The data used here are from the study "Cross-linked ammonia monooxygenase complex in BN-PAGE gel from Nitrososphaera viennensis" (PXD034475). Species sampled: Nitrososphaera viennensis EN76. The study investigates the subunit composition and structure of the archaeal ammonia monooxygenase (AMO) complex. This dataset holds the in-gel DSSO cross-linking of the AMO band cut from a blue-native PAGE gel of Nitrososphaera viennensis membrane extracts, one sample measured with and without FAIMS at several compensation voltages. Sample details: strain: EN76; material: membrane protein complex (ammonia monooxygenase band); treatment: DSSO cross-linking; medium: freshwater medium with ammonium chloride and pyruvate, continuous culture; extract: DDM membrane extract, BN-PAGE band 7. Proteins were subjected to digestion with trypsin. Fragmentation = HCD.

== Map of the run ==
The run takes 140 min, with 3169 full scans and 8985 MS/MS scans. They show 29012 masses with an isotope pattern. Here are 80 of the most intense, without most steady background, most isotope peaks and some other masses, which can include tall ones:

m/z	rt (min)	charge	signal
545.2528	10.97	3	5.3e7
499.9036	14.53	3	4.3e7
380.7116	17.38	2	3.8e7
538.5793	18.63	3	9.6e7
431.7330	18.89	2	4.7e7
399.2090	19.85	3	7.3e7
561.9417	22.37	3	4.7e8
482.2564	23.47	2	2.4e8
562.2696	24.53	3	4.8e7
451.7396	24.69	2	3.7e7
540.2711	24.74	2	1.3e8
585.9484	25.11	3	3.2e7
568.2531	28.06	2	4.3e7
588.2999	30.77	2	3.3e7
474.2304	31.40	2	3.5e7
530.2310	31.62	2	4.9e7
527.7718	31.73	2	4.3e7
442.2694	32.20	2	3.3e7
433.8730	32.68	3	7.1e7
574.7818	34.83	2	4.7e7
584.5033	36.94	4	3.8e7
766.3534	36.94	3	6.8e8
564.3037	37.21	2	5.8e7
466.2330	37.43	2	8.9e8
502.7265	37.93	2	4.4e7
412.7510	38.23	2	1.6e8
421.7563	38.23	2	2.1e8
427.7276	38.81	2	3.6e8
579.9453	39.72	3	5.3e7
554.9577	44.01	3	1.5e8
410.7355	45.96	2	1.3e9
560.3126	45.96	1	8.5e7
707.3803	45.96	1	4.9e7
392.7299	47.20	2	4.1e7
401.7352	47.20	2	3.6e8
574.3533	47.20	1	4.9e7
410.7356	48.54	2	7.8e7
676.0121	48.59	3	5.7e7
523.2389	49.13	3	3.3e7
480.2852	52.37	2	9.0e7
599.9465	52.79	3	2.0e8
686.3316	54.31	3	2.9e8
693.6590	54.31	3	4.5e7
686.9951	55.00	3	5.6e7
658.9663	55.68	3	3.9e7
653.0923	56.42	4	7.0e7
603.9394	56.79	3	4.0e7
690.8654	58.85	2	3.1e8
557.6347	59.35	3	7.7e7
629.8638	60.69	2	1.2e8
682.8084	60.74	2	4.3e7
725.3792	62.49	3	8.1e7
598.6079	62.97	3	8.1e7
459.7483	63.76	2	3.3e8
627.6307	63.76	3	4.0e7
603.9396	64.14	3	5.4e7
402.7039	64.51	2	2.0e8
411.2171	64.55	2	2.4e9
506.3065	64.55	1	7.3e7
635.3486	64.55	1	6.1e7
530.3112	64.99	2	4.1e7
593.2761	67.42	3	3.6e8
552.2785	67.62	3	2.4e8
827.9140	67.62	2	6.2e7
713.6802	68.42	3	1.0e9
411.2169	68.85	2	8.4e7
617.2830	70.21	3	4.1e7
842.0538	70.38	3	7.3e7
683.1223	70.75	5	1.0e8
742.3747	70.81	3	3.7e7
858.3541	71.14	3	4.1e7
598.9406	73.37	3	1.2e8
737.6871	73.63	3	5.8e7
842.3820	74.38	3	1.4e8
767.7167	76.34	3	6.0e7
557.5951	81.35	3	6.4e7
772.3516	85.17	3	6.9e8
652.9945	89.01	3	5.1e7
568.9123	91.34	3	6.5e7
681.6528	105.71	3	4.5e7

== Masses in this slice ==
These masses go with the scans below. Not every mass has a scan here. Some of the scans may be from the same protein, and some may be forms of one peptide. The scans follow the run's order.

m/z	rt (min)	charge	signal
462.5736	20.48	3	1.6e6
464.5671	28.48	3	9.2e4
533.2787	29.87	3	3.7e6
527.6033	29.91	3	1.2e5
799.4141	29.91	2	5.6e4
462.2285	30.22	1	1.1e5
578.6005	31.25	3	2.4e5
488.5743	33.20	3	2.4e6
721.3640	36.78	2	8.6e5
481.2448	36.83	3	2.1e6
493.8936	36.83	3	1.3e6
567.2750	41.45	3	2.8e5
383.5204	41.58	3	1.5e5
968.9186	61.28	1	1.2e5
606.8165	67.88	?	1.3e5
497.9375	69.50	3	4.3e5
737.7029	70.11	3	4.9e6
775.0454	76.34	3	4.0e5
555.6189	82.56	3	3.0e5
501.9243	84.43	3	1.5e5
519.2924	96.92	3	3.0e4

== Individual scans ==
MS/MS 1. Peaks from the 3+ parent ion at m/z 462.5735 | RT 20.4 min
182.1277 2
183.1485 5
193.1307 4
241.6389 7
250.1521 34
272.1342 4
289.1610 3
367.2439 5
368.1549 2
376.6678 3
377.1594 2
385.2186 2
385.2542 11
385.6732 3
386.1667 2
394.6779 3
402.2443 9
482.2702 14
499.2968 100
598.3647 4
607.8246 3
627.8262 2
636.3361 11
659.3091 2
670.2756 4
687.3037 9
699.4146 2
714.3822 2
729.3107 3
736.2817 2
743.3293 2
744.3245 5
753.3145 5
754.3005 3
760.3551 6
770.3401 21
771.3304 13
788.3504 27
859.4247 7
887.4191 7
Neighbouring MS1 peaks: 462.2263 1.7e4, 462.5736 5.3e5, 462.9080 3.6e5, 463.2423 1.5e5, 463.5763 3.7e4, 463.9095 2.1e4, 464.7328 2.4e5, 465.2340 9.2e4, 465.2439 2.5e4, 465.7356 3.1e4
Top hit: NGTREETVPIRN
Match confidence: 99%
Annotation:
ion	m/z
y4	499.2968
y4++	250.1521
b7	788.3504
b7-H2O	770.3401
y4-NH3	482.2702
b7-NH3	771.3304
y11++	636.3361
b6	687.3037
y3	402.2443
b8	887.4191
a8	859.4247
y4-NH3++	241.6389
a7	760.3551
int. PIR	367.2439
b6-NH3	670.2756
y5	598.3647
y2-NH3	272.1342
y10++	607.8246
y2	289.1610
b7-H2O++	385.6732
b7++	394.6779
b7-NH3++	386.1667
y11-NH3++	627.8262
a6	659.3091
y6	699.4146
y3-NH3	385.2186

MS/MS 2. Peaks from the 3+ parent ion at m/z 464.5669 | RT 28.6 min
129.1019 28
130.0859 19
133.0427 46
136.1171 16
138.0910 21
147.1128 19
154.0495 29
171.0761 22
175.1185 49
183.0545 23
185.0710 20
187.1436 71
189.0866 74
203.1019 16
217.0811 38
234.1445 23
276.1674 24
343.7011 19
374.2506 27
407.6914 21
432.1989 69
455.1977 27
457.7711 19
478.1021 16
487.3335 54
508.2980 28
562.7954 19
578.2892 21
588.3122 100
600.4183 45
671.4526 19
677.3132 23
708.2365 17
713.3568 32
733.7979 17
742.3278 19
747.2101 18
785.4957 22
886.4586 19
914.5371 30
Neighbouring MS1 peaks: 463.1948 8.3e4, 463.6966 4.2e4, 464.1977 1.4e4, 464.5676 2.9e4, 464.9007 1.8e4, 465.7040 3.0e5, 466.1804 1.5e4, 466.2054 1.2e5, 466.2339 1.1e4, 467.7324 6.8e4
Top hit: SEC[Carbamidomethyl]TENAILAKR
Match confidence: 99%
Annotation:
ion	m/z
y10++	588.3122
a2	189.0866
y4	487.3335
y1	175.1185
imm. C(cam)	133.0427
y5	600.4183
b2	217.0811
y8	914.5371
y9++	508.2980
y3	374.2506
y7	785.4957
y8++	457.7711
y6	671.4526

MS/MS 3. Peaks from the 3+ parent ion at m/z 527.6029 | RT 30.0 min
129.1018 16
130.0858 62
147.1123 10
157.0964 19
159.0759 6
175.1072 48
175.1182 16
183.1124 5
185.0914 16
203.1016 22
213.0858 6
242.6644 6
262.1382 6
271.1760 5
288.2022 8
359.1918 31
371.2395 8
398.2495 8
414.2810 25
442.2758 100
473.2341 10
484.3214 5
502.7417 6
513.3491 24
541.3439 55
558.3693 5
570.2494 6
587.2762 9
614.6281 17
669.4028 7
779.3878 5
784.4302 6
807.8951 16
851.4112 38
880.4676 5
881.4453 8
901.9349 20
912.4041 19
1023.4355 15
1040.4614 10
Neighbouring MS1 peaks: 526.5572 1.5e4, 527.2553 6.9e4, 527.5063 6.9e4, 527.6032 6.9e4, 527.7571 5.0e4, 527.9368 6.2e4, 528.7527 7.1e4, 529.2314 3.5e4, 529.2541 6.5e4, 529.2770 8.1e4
Top hit: RITAVQDN[Ammonia-loss]LNNPDK
Match confidence: 70%
Annotation:
ion	m/z
b4	442.2758
y1-NH3	130.0858
b5	541.3439
y3	359.1918
a4	414.2810
a5	513.3491
y8	912.4041
int. PD-CO	185.0914
y1-H2O	129.1018
y9-NH3	1023.4355
y4	473.2341
y1	147.1123
y9	1040.4614
y5	587.2762
b8	881.4453
b3	371.2395
b6	669.4028
y5-NH3	570.2494
y2	262.1382
int. PD	213.0858
b7	784.4302
b5++	271.1760

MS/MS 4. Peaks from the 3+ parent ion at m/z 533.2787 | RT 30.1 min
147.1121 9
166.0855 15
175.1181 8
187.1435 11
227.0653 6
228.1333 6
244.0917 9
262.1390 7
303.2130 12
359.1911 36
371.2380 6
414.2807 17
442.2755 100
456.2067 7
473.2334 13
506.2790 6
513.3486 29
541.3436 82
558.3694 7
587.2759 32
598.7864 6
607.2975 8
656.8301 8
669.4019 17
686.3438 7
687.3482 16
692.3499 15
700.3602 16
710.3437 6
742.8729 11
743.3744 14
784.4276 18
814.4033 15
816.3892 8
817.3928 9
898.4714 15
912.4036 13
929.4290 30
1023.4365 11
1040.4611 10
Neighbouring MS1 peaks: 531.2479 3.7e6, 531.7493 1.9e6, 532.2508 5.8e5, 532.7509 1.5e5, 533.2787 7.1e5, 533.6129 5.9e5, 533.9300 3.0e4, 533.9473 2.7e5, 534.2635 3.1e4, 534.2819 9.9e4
Top hit: RITAVQDNLNNPDK
Match confidence: 99%
Annotation:
ion	m/z
b4	442.2755
b5	541.3436
y3	359.1911
y5	587.2759
y8	929.4290
a5	513.3486
b7	784.4276
a4	414.2807
b6	669.4019
y6	700.3602
b8	898.4714
y7	814.4033
y4	473.2334
y8-NH3	912.4036
y9-NH3	1040.4611
int. QD	244.0917
y1	147.1121
y2	262.1390
y4-NH3	456.2067
b3	371.2380
int. VQ	228.1333
b9++	506.2790

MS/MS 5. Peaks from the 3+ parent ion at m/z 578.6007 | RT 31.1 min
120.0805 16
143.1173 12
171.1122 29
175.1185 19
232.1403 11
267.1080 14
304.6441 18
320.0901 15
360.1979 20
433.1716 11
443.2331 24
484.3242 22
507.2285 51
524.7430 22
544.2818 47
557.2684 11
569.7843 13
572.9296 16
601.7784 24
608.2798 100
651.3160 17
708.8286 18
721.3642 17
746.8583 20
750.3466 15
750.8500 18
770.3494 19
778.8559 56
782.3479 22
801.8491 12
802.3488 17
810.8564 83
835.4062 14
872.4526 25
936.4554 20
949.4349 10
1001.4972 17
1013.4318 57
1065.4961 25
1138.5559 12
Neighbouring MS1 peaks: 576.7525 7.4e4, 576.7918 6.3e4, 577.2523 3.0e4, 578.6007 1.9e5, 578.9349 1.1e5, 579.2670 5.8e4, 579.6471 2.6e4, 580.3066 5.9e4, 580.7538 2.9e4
Top hit: LGM[Oxidation]DVHETNITM[Oxidation]QGR
Match confidence: 99%
Annotation:
ion	m/z
y5	608.2798
y14++	810.8564
b9	1013.4318
y14-CH4SO++	778.8559
y4	507.2285
y5-CH4SO	544.2818
b2	171.1122
y9	1065.4961
y8-CH4SO	872.4526
y10++	601.7784
y4-CH4SO	443.2331
y13++	782.3479
y9-NH3++	524.7430
y8	936.4554
y3	360.1979
y1	175.1185
y5++	304.6441
y13-CH4SO++ 13C	750.8500
y12++	708.8286
y6	721.3642
y14-NH3++	802.3488
y9-CH4SO	1001.4972
y11++	651.3160
precursor-NH3+++	572.9296
int. GM[Oxidation]D	320.0901
y13-CH4SO++	750.3466
y7	835.4062
int. HE	267.1080
y10-CH4SO++	569.7843
y14-H2O++	801.8491
a2	143.1173
y10-CH4SO	1138.5559
y2	232.1403
precursor-CH4SO+++	557.2684
b4	433.1716
b9-CH4SO	949.4349

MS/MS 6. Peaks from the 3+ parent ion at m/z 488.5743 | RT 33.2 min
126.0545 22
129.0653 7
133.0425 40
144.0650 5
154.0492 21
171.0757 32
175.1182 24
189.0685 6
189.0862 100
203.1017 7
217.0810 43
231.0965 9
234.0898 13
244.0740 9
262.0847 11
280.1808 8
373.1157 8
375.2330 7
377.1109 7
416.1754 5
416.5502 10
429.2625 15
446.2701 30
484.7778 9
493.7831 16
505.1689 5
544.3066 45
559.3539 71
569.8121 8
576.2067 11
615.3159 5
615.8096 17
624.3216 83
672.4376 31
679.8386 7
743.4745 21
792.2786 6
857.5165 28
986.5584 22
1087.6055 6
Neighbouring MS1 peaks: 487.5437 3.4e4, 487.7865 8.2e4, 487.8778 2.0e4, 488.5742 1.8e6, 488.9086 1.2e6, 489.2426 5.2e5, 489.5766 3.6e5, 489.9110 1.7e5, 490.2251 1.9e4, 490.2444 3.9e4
Top hit: no confident match

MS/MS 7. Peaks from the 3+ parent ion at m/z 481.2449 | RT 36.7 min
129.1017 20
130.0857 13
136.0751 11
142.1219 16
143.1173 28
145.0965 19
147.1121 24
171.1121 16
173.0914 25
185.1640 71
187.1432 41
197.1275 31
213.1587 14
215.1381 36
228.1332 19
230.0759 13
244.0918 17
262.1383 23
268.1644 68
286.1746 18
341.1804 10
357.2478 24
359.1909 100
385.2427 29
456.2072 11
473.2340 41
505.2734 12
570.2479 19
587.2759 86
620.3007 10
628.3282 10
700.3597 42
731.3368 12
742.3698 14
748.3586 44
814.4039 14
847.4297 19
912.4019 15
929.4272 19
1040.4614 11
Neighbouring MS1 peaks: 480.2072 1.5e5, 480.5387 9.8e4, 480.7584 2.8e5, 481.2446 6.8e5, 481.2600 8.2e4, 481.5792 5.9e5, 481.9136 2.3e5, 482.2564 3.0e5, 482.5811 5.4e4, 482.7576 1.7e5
Against scan 4, the neutral mass is about 156.10 Da lighter. Shared peaks include that scan's y1, y2, y3, y4, y5, y6, y7 and y8. Shifted by that mass: scan 4's b3 to 215.1381 (b2 here), b4 to 286.1746 (b3 here), b5 to 385.2427 (b4 here), b7 to 628.3282 (b6 here), b8 to 742.3698 (b7 here).
Top hit: ITAVQDNLNNPDK
Match confidence: 99%
Annotation:
ion	m/z
y3	359.1909
y5	587.2759
b3-H2O	268.1644
y6	700.3597
a2	187.1432
y4	473.2340
b2	215.1381
b2-H2O	197.1275
b4	385.2427
int. AV-CO	143.1173
int. TA	173.0914
a4	357.2478
y1	147.1121
y2	262.1383
y1-H2O	129.1017
int. VQ	228.1332
y8	929.4272
int. TA-CO	145.0965
y5-NH3	570.2479
b3	286.1746
int. QD	244.0918
int. AV	171.1121
y8-NH3	912.4019
b7	742.3698
y7	814.4039
int. DN	230.0759
y1-NH3	130.0857
y4-NH3	456.2072
y9-NH3	1040.4614
y3-H2O	341.1804
b6	628.3282

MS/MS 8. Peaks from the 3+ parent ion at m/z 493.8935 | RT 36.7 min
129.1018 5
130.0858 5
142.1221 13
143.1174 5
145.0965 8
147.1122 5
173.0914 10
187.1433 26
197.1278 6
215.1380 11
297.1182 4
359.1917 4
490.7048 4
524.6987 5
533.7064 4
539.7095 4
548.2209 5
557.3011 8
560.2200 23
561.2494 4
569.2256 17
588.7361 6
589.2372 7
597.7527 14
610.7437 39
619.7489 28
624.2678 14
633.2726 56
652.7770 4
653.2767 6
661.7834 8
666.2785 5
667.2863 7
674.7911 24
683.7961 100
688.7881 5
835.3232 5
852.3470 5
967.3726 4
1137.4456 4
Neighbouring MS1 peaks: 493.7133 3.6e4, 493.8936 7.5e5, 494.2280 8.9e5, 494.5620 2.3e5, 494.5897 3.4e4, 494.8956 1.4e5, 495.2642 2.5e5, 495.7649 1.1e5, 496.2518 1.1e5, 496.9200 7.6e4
Against scan 7, the neutral mass is about 37.95 Da heavier. The peaks in common include scan 7's b2, y1 and y3. Moved by the same mass: scan 7's b6 to 666.2785, y8 to 967.3726.
Top hit: ITAVQDNLNNPDK with a calcium ion in place of two protons (+37.947 Da) (unlocalised)
Match confidence: 90%
Annotation:
ion	m/z
y12++	683.7961
y11++	633.2726
a2	187.1433
y12-H2O++	674.7911
y11-H2O++	624.2678
y10++	597.7527
b2	215.1380
int. TA	173.0914
int. TA-CO	145.0965
y10-NH3++	589.2372
b2-H2O	197.1278
y1-H2O	129.1018
y9++	548.2209
y1	147.1122
y1-NH3	130.0858
b6	666.2785
y8	967.3726
y3	359.1917
y9-NH3++	539.7095

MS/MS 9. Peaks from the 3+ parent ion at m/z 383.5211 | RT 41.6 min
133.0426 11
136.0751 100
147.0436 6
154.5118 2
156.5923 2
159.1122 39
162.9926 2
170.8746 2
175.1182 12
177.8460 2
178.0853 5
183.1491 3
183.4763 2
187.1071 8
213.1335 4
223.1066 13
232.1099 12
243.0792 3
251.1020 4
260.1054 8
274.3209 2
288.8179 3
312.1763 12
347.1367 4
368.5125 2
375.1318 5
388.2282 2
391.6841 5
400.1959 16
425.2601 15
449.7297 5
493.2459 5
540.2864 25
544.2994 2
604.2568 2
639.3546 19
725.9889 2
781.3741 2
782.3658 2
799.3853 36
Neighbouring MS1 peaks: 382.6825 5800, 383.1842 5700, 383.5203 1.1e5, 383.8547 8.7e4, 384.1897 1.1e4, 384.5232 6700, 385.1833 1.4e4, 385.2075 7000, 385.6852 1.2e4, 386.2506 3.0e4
Top hit: YSVC[Carbamidomethyl]VDLHR
Match confidence: 99%
Annotation:
ion	m/z
imm. Y	136.0751
int. SV-CO	159.1122
y6	799.3853
y4	540.2864
y5	639.3546
y6++	400.1959
y3	425.2601
a2	223.1066
int. VC[Carbamidomethyl]-CO	232.1099
y1	175.1182
y2	312.1763
imm. C(cam)	133.0426
int. VC[Carbamidomethyl]	260.1054
int. SV	187.1071
y8++	493.2459
y6-NH3++	391.6841
int. C[Carbamidomethyl]VD	375.1318
y7++	449.7297
y3++	213.1335
int. SVC[Carbamidomethyl]	347.1367
b2	251.1020
y6-H2O	781.3741
y2++	156.5923

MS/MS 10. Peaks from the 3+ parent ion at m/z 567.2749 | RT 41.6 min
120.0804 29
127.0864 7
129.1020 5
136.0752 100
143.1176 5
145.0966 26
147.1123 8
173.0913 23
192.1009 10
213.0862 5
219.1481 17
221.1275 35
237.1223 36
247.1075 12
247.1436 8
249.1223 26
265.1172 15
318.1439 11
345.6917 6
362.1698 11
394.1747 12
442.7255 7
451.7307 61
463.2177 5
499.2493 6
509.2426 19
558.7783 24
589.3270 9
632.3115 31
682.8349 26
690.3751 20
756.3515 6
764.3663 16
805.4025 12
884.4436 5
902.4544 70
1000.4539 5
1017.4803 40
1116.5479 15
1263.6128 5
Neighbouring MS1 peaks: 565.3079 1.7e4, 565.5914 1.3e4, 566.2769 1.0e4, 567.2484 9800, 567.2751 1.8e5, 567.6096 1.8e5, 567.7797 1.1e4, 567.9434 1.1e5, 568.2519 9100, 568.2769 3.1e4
Top hit: ATYTFVDPDTGKQEK
Match confidence: 99%
Annotation:
ion	m/z
imm. Y	136.0752
y8	902.4544
y8++	451.7307
y9	1017.4803
int. TY-CO	237.1223
int. TF-CO	221.1275
y11++	632.3115
imm. F	120.0804
int. TF	249.1223
y12++	682.8349
a2	145.0966
y10++	558.7783
b2	173.0913
y6	690.3751
y9++	509.2426
int. FV-CO	219.1481
y13++	764.3663
y10	1116.5479
int. TY	265.1172
int. TY-H2O	247.1075
y7	805.4025
int. FVD	362.1698
b3-H2O	318.1439
y5	589.3270
y1	147.1123
int. FV	247.1436
y8-H2O++	442.7255
y6++	345.6917
int. PDTGK	499.2493
y1-H2O	129.1020
int. DP	213.0862
y8-H2O	884.4436
int. TFVD	463.2177
y9-NH3	1000.4539
y11	1263.6128

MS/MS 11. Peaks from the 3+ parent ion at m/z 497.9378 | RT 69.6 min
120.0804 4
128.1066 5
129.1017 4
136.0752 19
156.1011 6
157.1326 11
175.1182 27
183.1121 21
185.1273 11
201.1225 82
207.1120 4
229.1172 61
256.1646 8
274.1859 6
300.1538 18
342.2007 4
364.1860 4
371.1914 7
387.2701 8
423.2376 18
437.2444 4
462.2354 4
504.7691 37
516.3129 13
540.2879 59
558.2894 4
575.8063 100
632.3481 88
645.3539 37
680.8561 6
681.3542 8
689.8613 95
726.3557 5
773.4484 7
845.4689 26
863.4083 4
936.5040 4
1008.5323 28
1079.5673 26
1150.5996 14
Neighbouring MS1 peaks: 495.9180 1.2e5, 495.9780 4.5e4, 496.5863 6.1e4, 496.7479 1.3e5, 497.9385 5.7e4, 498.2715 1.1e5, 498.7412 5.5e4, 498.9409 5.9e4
Top hit: no confident match

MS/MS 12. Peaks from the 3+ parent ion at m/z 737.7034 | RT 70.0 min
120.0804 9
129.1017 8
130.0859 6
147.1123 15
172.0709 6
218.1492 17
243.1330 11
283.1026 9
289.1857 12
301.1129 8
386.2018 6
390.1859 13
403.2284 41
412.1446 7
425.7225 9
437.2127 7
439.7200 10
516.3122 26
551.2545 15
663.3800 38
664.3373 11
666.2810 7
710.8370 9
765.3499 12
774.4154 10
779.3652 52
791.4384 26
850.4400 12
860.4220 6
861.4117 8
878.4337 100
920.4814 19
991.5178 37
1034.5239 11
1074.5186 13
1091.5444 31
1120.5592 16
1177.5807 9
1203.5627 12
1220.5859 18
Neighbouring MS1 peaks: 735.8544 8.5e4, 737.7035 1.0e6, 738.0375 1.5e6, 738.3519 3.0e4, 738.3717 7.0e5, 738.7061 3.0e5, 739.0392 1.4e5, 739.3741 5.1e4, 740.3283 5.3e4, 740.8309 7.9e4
Top hit: LGEHNIDVLEGNEQFINAAK
Match confidence: 99%
Annotation:
ion	m/z
b8	878.4337
b7	779.3652
y4	403.2284
y6	663.3800
b9	991.5178
y10	1091.5444
y5	516.3122
y7	791.4384
y8	920.4814
y11	1220.5859
y2	218.1492
b10	1120.5592
b5	551.2545
y1	147.1123
b7++	390.1859
y10-NH3	1074.5186
y11-NH3	1203.5627
a8	850.4400
y3	289.1857
int. LE	243.1330
b6	664.3373
y9	1034.5239
b8++	439.7200
y7-NH3	774.4154
b11	1177.5807
imm. F	120.0804
b13++	710.8370
int. EGN-H2O	283.1026
int. EGN	301.1129
y1-H2O	129.1017
b8-NH3	861.4117
b4	437.2127
b8-H2O	860.4220
int. GN	172.0709
y1-NH3	130.0859
y4-NH3	386.2018

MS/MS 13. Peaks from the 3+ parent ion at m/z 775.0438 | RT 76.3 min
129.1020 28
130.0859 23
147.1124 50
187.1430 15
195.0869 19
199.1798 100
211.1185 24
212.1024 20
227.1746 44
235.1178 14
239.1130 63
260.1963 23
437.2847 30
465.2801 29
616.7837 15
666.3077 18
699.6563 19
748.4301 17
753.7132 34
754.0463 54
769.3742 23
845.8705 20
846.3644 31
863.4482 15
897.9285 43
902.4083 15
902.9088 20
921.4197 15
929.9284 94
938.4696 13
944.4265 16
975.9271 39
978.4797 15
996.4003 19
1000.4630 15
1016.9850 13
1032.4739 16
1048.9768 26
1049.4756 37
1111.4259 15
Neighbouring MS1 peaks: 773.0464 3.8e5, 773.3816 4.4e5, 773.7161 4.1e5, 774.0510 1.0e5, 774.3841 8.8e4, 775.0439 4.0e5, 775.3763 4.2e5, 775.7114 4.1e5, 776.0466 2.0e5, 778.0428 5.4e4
Top hit: IITHPNFNGNTLDNDIM[Oxidation]LIK + an aluminium ion in place of three protons (+23.958 Da) (site open)
Match confidence: 40%
Annotation:
ion	m/z
a2	199.1798
y16++	929.9284
int. TH	239.1130
precursor-CH4SO+++ 13C	754.0463
y1	147.1124
b2	227.1746
y16-CH4SO++	897.9285
b17++	975.9271
y18++ 13C	1049.4756
precursor-CH4SO+++	753.7132
a4	437.2847
b4	465.2801
y1-H2O	129.1020
y18++	1048.9768
int. TH-CO	211.1185
y2	260.1963
precursor-NH3+++	769.3742
y1-NH3	130.0859
b16++ 13C	902.9088
int. PN	212.1024
b15++	845.8705
y18+++	699.6563
y6	748.4301
b18++	1032.4739
y3++	187.1430
b16++	902.4083
y16-NH3++	921.4197
int. HP	235.1178
y18-CH4SO++	1016.9850

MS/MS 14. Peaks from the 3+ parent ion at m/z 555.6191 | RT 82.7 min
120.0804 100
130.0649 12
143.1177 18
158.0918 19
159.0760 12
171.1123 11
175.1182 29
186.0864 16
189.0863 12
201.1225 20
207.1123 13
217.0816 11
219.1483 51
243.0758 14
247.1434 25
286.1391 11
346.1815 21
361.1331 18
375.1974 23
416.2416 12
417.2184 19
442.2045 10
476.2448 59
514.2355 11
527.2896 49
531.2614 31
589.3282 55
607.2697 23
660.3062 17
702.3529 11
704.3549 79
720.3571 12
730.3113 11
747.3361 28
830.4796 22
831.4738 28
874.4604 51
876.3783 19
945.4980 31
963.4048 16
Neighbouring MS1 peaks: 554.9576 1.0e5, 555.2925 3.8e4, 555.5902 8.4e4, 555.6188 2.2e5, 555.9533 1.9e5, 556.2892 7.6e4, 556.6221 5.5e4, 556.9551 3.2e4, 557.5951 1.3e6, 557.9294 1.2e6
Top hit: FVSASDIAGLDLTAER
Match confidence: 99%
Annotation:
ion	m/z
imm. F	120.0804
y6	704.3549
y4	476.2448
y5	589.3282
a2	219.1483
y8	874.4604
y9	945.4980
y1	175.1182
b2	247.1434
y3	375.1974
b6	607.2697
y1-NH3	158.0918
int. SASD	361.1331
int. GL-CO	143.1177
int. SA	159.0760
b7	720.3571
int. GLD	286.1391
int. GL	171.1123

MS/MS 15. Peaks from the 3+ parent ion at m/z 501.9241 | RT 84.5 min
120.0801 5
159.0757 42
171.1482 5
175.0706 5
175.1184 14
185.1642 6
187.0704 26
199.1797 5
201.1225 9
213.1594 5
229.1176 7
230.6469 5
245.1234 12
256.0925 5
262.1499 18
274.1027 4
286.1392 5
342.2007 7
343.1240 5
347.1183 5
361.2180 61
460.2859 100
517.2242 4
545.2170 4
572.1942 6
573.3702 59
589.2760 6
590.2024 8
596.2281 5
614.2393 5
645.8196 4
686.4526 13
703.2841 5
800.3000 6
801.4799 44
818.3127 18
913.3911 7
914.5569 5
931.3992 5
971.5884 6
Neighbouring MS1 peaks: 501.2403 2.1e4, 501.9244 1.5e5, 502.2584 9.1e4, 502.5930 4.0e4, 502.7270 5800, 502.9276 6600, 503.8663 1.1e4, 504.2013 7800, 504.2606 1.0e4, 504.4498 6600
Top hit: DASSGDGIDLLVVSR
Match confidence: 99%
Annotation:
ion	m/z
y4	460.2859
y3	361.2180
y5	573.3702
y7	801.4799
a2	159.0757
b2	187.0704
y2	262.1499
b9	818.3127
y1	175.1184
y6	686.4526
y2-NH3	245.1234
int. ID-CO	201.1225
b7	590.2024
int. IDL	342.2007
b10-H2O	913.3911
int. ID	229.1176
b9-H2O	800.3000
b7-H2O	572.1942
int. LV-CO	185.1642
y9	971.5884
b3-H2O	256.0925
int. DGI	286.1392
b8	703.2841
b4-H2O	343.1240
int. SSGD	347.1183
b10	931.3992
int. LV	213.1594
int. SS	175.0706
y4++	230.6469
y8	914.5569
b3	274.1027

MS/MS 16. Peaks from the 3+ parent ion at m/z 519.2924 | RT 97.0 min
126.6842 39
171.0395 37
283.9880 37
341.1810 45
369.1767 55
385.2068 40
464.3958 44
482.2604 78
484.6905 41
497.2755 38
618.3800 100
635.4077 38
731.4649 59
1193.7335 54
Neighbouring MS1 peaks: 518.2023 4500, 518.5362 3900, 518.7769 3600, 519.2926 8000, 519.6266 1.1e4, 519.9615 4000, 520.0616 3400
Top hit: PGDVISQQLASLLSK
Match confidence: 90%
Annotation:
ion	m/z
y6	618.3800
b5	482.2604
y7	731.4649
b4	369.1767
a4	341.1810
int. GDVI	385.2068

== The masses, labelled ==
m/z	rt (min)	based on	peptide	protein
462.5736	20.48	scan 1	NGTREETVPIRN	psmB1
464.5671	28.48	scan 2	SEC[Carbamidomethyl]TENAILAKR	Uncharacterized protein (A0A060HD33)
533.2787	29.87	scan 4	RITAVQDNLNNPDK	Uncharacterized protein (A0A060HD33)
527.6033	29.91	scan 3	RITAVQDN[Ammonia-loss]LNNPDK (uncertain)	Uncharacterized protein (A0A060HD33), if the peptide is right
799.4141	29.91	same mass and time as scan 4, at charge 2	RITAVQDNLNNPDK	Uncharacterized protein (A0A060HD33)
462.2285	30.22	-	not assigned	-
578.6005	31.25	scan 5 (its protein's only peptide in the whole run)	LGM[Oxidation]DVHETNITM[Oxidation]QGR	cofD (rests on one peptide)
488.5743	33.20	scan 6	not assigned	-
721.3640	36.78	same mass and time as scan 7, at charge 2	ITAVQDNLNNPDK	Uncharacterized protein (A0A060HD33)
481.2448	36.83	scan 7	ITAVQDNLNNPDK	Uncharacterized protein (A0A060HD33)
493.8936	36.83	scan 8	ITAVQDNLNNPDK plus a calcium ion in place of two protons (+37.947 Da), site not determined	Uncharacterized protein (A0A060HD33)
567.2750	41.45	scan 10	ATYTFVDPDTGKQEK	ABC efflux transporter, FtsX-domain permease protein (A0A060HPR4)
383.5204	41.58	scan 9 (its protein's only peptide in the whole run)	YSVC[Carbamidomethyl]VDLHR	cas7-2 (rests on one peptide)
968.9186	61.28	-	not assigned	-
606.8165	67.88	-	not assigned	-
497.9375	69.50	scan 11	not assigned	-
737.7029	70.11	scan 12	LGEHNIDVLEGNEQFINAAK	Trypsin (P00761) of Sus scrofa, a contaminant
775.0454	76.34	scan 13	IITHPNFNGNTLDNDIM[Oxidation]LIK + an aluminium ion in place of three protons (+23.958 Da) (site open) (only a guess)	Trypsin (P00761) of Sus scrofa, a contaminant, if the peptide is right
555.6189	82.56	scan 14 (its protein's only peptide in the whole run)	FVSASDIAGLDLTAER	Putative exported polysaccharide deacetylase family protein (A0A060HU64) (rests on one peptide)
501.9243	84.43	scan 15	DASSGDGIDLLVVSR	psmB1
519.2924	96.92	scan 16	PGDVISQQLASLLSK	rpl10p

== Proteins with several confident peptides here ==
- Scans 1 and 15: 2 peptides of Proteasome subunit beta (psmB1, A0A060HGL0). These scans cover residues 174-200 of its 200 residues.
- Scans 2, 4, 7 and 8: 3 peptides of Uncharacterized protein (NVIE_004550, A0A060HD33). These scans cover residues 57-82 of its 123 residues. Scan 3 may belong here too.